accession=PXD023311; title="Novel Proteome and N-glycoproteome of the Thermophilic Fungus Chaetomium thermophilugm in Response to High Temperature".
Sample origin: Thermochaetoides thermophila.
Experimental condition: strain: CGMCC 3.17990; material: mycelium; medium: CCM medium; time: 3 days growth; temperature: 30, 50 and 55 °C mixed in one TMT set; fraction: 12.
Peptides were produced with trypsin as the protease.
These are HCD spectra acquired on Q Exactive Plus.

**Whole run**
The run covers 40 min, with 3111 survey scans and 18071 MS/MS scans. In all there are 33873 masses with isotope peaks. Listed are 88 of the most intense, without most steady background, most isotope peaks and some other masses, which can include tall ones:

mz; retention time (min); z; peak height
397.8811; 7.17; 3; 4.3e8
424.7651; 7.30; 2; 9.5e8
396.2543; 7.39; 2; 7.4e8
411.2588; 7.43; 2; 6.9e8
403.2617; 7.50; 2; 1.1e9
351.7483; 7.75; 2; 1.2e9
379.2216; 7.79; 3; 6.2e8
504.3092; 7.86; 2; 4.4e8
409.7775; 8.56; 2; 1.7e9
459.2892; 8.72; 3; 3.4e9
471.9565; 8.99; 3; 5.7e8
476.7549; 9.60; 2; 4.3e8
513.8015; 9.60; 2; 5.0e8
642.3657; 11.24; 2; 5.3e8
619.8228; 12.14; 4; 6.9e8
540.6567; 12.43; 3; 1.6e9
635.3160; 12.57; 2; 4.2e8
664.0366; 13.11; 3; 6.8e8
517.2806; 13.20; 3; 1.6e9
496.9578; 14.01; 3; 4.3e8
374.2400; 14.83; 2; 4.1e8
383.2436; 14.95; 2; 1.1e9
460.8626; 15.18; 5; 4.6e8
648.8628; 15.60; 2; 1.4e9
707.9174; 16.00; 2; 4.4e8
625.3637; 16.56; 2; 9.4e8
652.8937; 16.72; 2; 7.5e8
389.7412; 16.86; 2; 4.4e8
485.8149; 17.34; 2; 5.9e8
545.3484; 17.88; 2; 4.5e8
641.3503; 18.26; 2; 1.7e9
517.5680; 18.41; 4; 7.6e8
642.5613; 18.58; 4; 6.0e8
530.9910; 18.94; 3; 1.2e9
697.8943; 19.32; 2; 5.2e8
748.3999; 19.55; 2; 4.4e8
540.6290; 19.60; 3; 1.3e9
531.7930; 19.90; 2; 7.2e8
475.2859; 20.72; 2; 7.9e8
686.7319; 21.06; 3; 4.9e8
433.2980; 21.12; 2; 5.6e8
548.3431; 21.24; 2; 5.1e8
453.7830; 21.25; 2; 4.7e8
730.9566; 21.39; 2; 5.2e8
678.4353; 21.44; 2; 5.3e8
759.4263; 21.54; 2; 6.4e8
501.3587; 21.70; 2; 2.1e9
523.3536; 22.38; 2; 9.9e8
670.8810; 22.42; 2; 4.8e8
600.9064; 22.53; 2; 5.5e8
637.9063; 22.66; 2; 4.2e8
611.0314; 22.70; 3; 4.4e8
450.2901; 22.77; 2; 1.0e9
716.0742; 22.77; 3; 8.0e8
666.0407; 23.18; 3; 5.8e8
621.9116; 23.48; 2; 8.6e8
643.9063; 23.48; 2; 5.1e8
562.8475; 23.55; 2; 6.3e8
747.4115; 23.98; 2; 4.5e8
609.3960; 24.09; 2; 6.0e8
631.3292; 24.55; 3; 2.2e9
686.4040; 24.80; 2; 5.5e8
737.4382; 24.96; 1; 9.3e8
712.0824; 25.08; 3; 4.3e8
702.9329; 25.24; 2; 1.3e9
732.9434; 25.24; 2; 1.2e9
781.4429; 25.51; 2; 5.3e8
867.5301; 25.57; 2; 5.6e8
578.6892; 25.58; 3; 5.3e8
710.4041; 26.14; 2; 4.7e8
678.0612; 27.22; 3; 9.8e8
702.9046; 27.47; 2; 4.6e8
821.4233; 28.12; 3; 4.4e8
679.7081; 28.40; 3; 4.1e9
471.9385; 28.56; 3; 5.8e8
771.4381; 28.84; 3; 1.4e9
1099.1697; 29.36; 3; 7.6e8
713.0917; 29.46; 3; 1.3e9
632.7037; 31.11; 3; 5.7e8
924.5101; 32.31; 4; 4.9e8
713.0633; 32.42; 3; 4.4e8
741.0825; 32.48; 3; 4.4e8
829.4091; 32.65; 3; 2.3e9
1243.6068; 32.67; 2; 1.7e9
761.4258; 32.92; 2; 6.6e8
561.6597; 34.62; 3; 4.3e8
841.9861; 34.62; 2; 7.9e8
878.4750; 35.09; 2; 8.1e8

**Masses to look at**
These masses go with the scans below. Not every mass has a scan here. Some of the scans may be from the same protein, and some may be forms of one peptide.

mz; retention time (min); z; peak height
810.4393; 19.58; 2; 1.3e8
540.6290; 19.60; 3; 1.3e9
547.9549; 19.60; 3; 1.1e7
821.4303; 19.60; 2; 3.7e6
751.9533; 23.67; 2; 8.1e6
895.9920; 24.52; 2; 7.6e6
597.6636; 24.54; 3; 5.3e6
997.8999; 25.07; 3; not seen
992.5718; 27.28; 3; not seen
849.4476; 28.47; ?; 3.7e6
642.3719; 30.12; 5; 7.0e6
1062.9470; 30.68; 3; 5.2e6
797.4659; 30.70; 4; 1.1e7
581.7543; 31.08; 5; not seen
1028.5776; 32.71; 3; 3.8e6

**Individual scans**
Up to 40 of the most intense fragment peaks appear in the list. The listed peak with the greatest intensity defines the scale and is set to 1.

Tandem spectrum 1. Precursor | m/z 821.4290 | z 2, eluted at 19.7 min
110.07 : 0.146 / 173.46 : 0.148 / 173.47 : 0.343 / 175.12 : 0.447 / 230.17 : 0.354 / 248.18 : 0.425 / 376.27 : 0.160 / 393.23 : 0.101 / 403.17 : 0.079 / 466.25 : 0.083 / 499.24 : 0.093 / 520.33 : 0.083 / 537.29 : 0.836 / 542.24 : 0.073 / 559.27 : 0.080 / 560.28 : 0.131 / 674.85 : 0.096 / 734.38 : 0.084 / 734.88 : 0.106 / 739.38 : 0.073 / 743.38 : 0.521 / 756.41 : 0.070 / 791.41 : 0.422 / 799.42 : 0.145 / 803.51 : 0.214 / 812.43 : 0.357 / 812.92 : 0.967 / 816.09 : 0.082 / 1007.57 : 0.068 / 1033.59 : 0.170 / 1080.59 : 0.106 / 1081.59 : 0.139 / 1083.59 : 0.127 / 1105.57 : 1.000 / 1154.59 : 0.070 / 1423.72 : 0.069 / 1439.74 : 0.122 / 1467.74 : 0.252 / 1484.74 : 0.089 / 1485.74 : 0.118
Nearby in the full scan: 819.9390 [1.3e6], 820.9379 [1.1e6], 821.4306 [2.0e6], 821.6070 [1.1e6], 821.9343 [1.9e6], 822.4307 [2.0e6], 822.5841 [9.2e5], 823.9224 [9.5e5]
Shortlist:
1. [+229.1629]-YYVTVIDAPGHR, carrying a sodium ion in place of a proton (+21.982 Da) at an undetermined site, probability 0.40
Ion assignments: 110.07 [Imm-H], 175.12 [y1], 230.17 [cleaved tag], 393.23 [b1], 466.25 [y4], 537.29 [y5], 734.38 [b11++], 734.88 [b11++ isotope], 756.41 [b4], 812.43 [prec-H2O++], 812.92 [prec-NH3++], 1105.57 [b7], 1439.74 [a11], 1467.74 [b11]

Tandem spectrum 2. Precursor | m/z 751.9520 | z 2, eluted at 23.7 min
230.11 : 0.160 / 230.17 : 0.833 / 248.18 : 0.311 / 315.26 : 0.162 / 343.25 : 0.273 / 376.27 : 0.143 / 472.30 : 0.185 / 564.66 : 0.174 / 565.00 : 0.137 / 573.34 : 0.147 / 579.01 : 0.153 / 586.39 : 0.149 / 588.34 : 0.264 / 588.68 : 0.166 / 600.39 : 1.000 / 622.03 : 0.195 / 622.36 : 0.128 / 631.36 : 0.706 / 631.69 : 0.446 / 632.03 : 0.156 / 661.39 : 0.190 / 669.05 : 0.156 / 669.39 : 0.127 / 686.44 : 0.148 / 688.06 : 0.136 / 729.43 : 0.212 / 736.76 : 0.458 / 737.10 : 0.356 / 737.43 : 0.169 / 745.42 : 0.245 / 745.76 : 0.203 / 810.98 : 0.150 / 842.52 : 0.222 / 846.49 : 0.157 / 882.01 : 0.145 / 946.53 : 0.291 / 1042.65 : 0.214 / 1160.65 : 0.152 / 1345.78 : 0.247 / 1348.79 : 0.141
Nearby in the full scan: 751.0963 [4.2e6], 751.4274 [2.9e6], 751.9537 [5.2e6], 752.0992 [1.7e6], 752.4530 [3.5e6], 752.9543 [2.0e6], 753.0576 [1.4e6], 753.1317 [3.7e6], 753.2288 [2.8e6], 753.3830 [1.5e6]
Shortlist:
1. [+229.1629]-IETGVLK[+229.1629]PGM, probability 0.99
Ion assignments: 230.17 [cleaved tag], 315.26 [a1], 343.25 [b1], 472.30 [b2], 573.34 [b3], 600.39 [b7++], 661.39 [y4], 729.43 [b5], 842.52 [b6], 1160.65 [y9]

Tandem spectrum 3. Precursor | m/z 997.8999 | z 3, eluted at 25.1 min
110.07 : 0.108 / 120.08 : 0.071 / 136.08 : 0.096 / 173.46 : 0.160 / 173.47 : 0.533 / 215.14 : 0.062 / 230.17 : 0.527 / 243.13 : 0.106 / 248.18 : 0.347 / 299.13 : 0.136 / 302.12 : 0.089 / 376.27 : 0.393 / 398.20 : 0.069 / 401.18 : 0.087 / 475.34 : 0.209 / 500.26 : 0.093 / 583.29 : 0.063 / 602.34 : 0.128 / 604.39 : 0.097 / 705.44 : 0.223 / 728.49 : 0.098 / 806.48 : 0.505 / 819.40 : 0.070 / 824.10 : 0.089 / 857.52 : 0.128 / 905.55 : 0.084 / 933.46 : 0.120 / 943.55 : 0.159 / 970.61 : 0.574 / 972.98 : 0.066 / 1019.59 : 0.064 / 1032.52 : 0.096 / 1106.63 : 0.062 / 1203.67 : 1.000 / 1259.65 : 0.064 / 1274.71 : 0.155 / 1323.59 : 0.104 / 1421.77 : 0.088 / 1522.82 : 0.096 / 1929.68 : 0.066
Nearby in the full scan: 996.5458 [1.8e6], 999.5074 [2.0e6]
Shortlist:
1. IETGVLK[+229.1629]PGM[+15.9949]VVTFAPSNVTTEVK[+229.1629], probability 0.98
Ion assignments: 120.08 [Imm-F], 215.14 [a2], 230.17 [cleaved tag], 243.13 [b2], 299.13 [internal PSN], 302.12 [internal PGM[+15.9949]], 376.27 [y1], 398.20 [internal PSNV], 401.18 [internal PGM[+15.9949]V], 475.34 [y2], 602.34 [y9++], 604.39 [y3], 705.44 [y4], 806.48 [y5], 905.55 [y6], 970.61 [b7], 1019.59 [y7], 1106.63 [y8], 1203.67 [y9], 1274.71 [y10], 1421.77 [y11], 1522.82 [y12]

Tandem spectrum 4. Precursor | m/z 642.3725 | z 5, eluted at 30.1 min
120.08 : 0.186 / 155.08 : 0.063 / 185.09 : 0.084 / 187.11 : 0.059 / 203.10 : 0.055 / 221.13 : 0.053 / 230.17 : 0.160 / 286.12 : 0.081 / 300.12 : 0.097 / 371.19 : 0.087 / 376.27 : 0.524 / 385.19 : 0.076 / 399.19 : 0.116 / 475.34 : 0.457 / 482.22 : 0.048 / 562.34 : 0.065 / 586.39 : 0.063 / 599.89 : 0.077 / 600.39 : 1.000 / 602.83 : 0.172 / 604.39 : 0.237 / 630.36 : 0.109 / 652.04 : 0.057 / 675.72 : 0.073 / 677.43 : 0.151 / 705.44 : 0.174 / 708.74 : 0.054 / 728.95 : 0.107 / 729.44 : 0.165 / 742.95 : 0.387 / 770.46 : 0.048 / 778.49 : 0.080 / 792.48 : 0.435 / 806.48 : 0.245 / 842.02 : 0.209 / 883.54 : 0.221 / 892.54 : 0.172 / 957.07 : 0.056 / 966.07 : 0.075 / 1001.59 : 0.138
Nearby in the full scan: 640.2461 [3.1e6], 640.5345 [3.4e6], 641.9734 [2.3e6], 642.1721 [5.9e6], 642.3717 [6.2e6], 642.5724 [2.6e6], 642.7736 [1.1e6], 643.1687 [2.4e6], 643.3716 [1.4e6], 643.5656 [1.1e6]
Shortlist:
1. [+229.1629]-IETGVLK[+229.1629]PGMVVTFAPSN[+0.9840]VTTEVK[+229.1629] with an M+2 precursor, probability 0.90
Ion assignments: 120.08 [Imm-F], 155.08 [internal PG], 185.09 [internal PS], 203.10 [internal TT], 230.17 [cleaved tag], 286.12 [internal PGM], 300.12 [internal PSN[+0.9840]], 376.27 [y1], 385.19 [internal PGMV], 399.19 [internal PSN[+0.9840]V], 475.34 [y2], 600.39 [b7++], 602.83 [y9++], 604.39 [y3], 630.36 [b4], 677.43 [b9++], 705.44 [y4], 729.44 [b5], 742.95 [b10++], 792.48 [b11++], 806.48 [y5], 842.02 [b12++], 883.54 [b13-H2O++], 892.54 [b13++], 957.07 [b14-H2O++], 966.07 [b14++], 1001.59 [b15++]

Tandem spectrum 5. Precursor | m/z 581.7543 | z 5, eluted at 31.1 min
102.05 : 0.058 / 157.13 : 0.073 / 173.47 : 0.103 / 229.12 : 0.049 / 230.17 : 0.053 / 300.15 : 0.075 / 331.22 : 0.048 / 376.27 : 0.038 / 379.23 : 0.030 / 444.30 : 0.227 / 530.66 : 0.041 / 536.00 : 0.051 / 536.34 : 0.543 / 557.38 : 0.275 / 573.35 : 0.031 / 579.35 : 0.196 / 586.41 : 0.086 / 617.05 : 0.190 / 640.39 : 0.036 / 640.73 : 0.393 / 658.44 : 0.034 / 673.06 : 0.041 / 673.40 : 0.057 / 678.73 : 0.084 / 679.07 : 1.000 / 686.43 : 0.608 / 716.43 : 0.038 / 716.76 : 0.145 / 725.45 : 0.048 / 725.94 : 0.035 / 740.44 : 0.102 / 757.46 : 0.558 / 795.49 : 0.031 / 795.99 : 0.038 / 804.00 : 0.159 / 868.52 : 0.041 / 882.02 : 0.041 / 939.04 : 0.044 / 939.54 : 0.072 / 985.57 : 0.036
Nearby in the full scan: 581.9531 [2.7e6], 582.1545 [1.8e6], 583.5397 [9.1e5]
Shortlist:
1. [+229.1629]-TLLEAIDAIEPPK[+229.1629]RPTDK[+229.1629]PL, probability 0.99
Ion assignments: 102.05 [Imm-E], 229.12 [internal ID], 230.17 [cleaved tag], 300.15 [internal AID], 331.22 [b1], 444.30 [b2], 536.34 [y10+++], 557.38 [b3], 579.35 [y11+++], 586.41 [y3], 617.05 [y12+++], 640.73 [y13+++], 658.44 [a4], 679.07 [y14+++], 686.43 [b4], 716.76 [y15+++], 740.44 [y16+++], 757.46 [b5], 795.49 [y10-NH3++], 795.99 [y10-NH3++ isotope], 804.00 [y10++], 868.52 [y11++], 985.57 [b7]

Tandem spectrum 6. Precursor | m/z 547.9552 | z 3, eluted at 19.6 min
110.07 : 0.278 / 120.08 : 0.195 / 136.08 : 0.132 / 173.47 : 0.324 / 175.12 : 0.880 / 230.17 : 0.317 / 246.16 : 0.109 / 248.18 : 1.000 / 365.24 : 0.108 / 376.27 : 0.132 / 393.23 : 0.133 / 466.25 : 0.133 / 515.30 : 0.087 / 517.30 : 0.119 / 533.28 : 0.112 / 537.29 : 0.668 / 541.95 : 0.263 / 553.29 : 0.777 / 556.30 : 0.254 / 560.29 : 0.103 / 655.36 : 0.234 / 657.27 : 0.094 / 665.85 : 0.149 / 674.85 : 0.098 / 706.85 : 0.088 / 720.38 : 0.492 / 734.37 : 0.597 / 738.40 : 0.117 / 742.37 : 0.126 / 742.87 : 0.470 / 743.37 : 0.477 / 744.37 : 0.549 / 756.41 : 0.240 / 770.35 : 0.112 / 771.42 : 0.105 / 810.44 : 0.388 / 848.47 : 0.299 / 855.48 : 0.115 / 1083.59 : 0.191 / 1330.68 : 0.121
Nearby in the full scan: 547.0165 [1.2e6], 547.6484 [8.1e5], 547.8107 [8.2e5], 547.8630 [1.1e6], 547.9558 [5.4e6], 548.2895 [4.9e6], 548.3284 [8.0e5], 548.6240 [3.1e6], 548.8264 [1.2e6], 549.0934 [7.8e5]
Shortlist:
1. [+229.1629]-YYVTVIDAPGHR with a sodium ion in place of a proton (+21.982 Da); the site is not settled, probability 0.90
Ion assignments: 110.07 [Imm-H], 136.08 [Imm-Y], 175.12 [y1], 230.17 [cleaved tag], 365.24 [a1], 393.23 [b1], 466.25 [y4], 537.29 [y5], 541.95 [prec-H2O+++], 556.30 [b2], 655.36 [b3], 657.27 [y6-NH3], 734.37 [b11++], 738.40 [b4-H2O], 756.41 [b4], 770.35 [y7-NH3], 855.48 [b5], 1330.68 [b10]

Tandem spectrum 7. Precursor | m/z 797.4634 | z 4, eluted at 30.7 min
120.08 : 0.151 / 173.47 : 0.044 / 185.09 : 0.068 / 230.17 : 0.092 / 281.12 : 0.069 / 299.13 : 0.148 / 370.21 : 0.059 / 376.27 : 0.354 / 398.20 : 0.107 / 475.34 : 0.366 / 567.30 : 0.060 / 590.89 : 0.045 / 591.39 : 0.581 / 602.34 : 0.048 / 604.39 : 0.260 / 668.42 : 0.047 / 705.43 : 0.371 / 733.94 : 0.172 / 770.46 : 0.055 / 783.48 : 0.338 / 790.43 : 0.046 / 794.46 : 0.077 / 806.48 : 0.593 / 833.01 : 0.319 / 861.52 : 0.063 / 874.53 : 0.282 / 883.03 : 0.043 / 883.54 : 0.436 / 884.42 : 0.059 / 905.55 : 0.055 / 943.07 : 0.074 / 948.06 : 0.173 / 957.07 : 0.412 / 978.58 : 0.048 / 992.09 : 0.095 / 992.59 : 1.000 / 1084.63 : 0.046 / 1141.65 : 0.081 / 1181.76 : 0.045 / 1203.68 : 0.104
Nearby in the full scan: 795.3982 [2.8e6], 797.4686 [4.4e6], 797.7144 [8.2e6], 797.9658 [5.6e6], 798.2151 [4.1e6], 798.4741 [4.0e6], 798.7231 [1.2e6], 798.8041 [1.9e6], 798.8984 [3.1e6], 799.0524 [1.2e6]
Against scan 3, this peptide measures about 195.15 Da heavier. The peaks in common include that scan's y1, y2, y3, y4, y5, y6, y9 and y9++.
Shortlist:
1. [+229.1629]-IE[-18.0106]TGVLK[+229.1629]PGMVVTFAPSNVTTEVK[+229.1629], probability 0.80
2. [+229.1629]-IET[-18.0106]GVLK[+229.1629]PGMVVTFAPSNVTTEVK[+229.1629], probability 0.05
Ion assignments for the leading candidate: 120.08 [Imm-F], 185.09 [internal PS], 230.17 [cleaved tag], 281.12 [internal PSN-H2O], 299.13 [internal PSN], 376.27 [y1], 398.20 [internal PSNV], 475.34 [y2], 591.39 [b7++], 602.34 [y9++], 604.39 [y3], 668.42 [b9++], 705.43 [y4], 733.94 [b10++], 783.48 [b11++], 806.48 [y5], 833.01 [b12++], 874.53 [b13-H2O++], 883.54 [b13++], 905.55 [y6], 948.06 [b14-H2O++], 957.07 [b14++], 992.59 [b15++], 1084.63 [b17++], 1141.65 [b18++], 1181.76 [b7], 1203.68 [y9]

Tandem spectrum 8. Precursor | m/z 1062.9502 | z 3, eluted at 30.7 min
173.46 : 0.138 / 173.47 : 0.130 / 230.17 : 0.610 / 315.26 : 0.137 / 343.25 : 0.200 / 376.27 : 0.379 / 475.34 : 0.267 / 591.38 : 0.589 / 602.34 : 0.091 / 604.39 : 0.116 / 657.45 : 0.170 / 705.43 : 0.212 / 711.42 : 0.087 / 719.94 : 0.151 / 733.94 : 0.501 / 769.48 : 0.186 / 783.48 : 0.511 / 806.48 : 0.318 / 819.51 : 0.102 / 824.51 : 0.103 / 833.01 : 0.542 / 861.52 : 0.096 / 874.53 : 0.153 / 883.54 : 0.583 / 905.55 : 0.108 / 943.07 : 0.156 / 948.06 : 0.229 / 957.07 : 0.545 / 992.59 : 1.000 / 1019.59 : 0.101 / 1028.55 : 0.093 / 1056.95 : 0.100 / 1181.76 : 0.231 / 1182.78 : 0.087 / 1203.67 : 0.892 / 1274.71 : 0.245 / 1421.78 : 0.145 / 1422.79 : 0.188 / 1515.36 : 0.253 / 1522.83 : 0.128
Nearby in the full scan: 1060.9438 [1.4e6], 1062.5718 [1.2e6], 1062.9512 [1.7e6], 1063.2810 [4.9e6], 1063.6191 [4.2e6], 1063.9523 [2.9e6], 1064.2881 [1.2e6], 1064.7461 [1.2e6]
Against scan 3, the neutral mass is about 195.15 Da heavier. The peaks in common include that scan's y5, y6, y7, y9, y9++, y10, y11 and y12.
Shortlist:
1. [+229.1629]-IE[-18.0106]TGVLK[+229.1629]PGMVVTFAPSNVTTEVK[+229.1629], probability 0.80
2. [+229.1629]-IET[-18.0106]GVLK[+229.1629]PGMVVTFAPSNVTTEVK[+229.1629], probability 0.05
Ion assignments for the leading candidate: 230.17 [cleaved tag], 315.26 [a1], 343.25 [b1], 376.27 [y1], 475.34 [y2], 591.38 [b7++], 602.34 [y9++], 604.39 [y3], 705.43 [y4], 711.42 [b5], 733.94 [b10++], 783.48 [b11++], 806.48 [y5], 824.51 [b6], 833.01 [b12++], 874.53 [b13-H2O++], 883.54 [b13++], 905.55 [y6], 948.06 [b14-H2O++], 957.07 [b14++], 992.59 [b15++], 1019.59 [y7], 1056.95 [prec-H2O+++], 1181.76 [b7], 1203.67 [y9], 1274.71 [y10], 1421.78 [y11], 1422.79 [y23++], 1522.83 [y12]

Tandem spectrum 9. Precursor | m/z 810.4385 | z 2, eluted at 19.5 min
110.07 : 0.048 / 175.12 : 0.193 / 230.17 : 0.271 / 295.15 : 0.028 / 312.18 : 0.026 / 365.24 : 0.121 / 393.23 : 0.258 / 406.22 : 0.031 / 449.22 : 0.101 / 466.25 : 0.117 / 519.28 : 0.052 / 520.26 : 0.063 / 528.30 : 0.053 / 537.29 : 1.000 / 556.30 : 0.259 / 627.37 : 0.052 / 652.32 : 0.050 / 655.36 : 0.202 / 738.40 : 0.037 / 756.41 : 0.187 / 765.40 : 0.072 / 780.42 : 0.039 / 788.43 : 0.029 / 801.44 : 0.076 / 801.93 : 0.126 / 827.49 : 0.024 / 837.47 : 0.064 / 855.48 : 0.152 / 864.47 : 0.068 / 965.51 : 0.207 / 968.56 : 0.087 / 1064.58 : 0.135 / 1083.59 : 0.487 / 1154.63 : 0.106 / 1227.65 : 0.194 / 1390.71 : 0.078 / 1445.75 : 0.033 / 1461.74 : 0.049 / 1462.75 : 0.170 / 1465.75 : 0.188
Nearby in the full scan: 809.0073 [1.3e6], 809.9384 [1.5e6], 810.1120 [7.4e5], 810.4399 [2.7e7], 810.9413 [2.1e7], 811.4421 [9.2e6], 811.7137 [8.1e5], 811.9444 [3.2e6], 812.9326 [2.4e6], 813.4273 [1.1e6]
Relative to scan 6, this peptide measures about 21.98 Da lighter. The peaks in common include scan 6's b1, b2, b3, b4, b5, y1, y4 and y5.
Shortlist:
1. [+229.1629]-YYVTVIDAPGHR, probability 0.99
Ion assignments: 110.07 [Imm-H], 175.12 [y1], 230.17 [cleaved tag], 295.15 [y2-NH3], 312.18 [y2], 365.24 [a1], 393.23 [b1], 449.22 [y4-NH3], 466.25 [y4], 520.26 [y5-NH3], 528.30 [a2], 537.29 [y5], 556.30 [b2], 627.37 [a3], 652.32 [y6], 655.36 [b3], 738.40 [b4-H2O], 756.41 [b4], 765.40 [y7], 801.44 [prec-H2O++], 801.93 [prec-NH3++], 827.49 [a5], 837.47 [b5-H2O], 855.48 [b5], 864.47 [y8], 965.51 [y9], 968.56 [b6], 1064.58 [y10], 1083.59 [b7], 1154.63 [b8], 1227.65 [y11], 1445.75 [b11]

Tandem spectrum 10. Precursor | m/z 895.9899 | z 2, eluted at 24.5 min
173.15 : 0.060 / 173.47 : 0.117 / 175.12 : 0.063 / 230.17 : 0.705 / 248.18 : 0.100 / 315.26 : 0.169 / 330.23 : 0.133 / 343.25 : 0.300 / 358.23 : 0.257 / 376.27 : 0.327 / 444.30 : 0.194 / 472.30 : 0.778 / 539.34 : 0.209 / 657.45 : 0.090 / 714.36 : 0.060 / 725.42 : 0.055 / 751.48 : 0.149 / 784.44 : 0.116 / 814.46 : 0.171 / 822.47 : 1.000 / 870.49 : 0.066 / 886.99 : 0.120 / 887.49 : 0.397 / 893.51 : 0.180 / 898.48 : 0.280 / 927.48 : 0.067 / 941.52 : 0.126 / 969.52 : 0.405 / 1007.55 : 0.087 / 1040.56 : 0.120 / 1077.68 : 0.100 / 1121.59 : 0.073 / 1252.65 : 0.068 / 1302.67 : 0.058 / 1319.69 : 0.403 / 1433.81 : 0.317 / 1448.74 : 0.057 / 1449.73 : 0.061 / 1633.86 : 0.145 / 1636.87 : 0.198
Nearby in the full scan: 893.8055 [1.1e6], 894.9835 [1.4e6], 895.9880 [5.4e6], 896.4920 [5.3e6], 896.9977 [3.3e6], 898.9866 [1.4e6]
Shortlist:
1. [+229.1629]-LEPTNNAPWYK[+229.1629], probability 0.99
Ion assignments: 230.17 [cleaved tag], 315.26 [a1], 343.25 [b1], 376.27 [y1], 444.30 [a2], 472.30 [b2], 539.34 [y2], 725.42 [y3], 784.44 [b5], 822.47 [y4], 870.49 [a6], 886.99 [prec-H2O++], 887.49 [prec-NH3++], 893.51 [y5], 898.48 [b6], 941.52 [a7], 969.52 [b7], 1007.55 [y6], 1121.59 [y7], 1252.65 [b9], 1302.67 [y9-NH3], 1319.69 [y9], 1448.74 [y10], 1449.73 [y10 isotope]

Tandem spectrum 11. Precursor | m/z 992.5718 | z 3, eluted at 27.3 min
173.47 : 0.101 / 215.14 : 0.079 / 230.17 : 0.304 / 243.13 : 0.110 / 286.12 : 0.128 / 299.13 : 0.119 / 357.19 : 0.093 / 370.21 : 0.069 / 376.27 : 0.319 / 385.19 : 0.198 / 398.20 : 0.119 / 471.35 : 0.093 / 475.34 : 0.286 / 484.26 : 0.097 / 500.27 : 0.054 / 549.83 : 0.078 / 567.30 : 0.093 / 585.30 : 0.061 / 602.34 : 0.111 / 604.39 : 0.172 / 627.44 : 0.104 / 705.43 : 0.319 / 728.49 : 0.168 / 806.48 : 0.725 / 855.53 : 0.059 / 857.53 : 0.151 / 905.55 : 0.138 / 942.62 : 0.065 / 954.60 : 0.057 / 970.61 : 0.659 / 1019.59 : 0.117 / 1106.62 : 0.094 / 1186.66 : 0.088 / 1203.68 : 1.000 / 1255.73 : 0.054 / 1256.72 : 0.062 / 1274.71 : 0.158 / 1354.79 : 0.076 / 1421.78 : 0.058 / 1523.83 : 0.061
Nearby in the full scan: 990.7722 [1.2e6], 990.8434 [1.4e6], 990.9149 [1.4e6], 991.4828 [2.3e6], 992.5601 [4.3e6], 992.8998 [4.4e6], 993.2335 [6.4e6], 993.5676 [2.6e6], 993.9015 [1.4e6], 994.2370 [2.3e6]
Relative to scan 3, the neutral mass is about 15.98 Da lighter. Recurring here: scan 3's y5, y6, y7, y8, y9, y9++, y10 and y11.
Shortlist:
1. IETGVLK[+229.1629]PGMVVTFAPSNVTTEVK[+229.1629], probability 0.90
Ion assignments: 215.14 [a2], 230.17 [cleaved tag], 243.13 [b2], 286.12 [internal PGM], 299.13 [internal PSN], 376.27 [y1], 385.19 [internal PGMV], 398.20 [internal PSNV], 471.35 [internal LK[+229.1629]], 475.34 [y2], 484.26 [internal PGMVV], 500.27 [b5], 585.30 [internal PGMVVT], 602.34 [y9++], 604.39 [y3], 627.44 [internal GVLK[+229.1629]], 705.43 [y4], 806.48 [y5], 905.55 [y6], 970.61 [b7], 1019.59 [y7], 1106.62 [y8], 1186.66 [b21++], 1203.68 [y9], 1255.73 [b10], 1256.72 [b10 isotope], 1274.71 [y10], 1354.79 [b11], 1421.78 [y11]

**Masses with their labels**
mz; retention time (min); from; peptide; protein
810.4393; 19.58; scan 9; [+229.1629]-YYVTVIDAPGHR; Elongation factor 1-alpha (G0S136)
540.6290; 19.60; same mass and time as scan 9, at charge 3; [+229.1629]-YYVTVIDAPGHR; Elongation factor 1-alpha (G0S136)
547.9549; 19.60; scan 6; [+229.1629]-YYVTVIDAPGHR with a sodium ion in place of a proton (+21.982 Da) (unlocalised); Elongation factor 1-alpha (G0S136)
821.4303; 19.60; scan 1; [+229.1629]-YYVTVIDAPGHR plus a sodium ion in place of a proton (+21.982 Da), site not determined (only a guess); Elongation factor 1-alpha (G0S136), if the peptide is right
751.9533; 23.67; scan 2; [+229.1629]-IETGVLK[+229.1629]PGM; Elongation factor 1-alpha (G0S136)
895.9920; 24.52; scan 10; [+229.1629]-LEPTNNAPWYK[+229.1629]; Elongation factor 1-alpha (G0S136)
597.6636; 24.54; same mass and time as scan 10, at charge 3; [+229.1629]-LEPTNNAPWYK[+229.1629]; Elongation factor 1-alpha (G0S136)
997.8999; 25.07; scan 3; IETGVLK[+229.1629]PGM[+15.9949]VVTFAPSNVTTEVK[+229.1629]; Elongation factor 1-alpha (G0S136)
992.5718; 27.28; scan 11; IETGVLK[+229.1629]PGMVVTFAPSNVTTEVK[+229.1629]; Elongation factor 1-alpha (G0S136)
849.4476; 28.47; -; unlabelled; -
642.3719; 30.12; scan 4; [+229.1629]-IETGVLK[+229.1629]PGMVVTFAPSN[+0.9840]VTTEVK[+229.1629] with an M+2 precursor; Elongation factor 1-alpha (G0S136)
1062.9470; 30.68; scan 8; [+229.1629]-IE[-18.0106]TGVLK[+229.1629]PGMVVTFAPSNVTTEVK[+229.1629] (site uncertain); Elongation factor 1-alpha (G0S136)
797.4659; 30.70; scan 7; [+229.1629]-IE[-18.0106]TGVLK[+229.1629]PGMVVTFAPSNVTTEVK[+229.1629] (site uncertain); Elongation factor 1-alpha (G0S136)
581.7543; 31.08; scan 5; [+229.1629]-TLLEAIDAIEPPK[+229.1629]RPTDK[+229.1629]PL; Elongation factor 1-alpha (G0S136)
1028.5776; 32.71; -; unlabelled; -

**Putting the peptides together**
- Scans 2, 3, 4, 5, 6, 7, 8, 9, 10 and 11: 5 peptides of Elongation factor 1-alpha (CTHT_0012210, G0S136, Chaetomium thermophilum). These scans cover residues 86-97, 201-211, 226-245 and 266-289 of its 460 residues. Scan 1 may belong here too.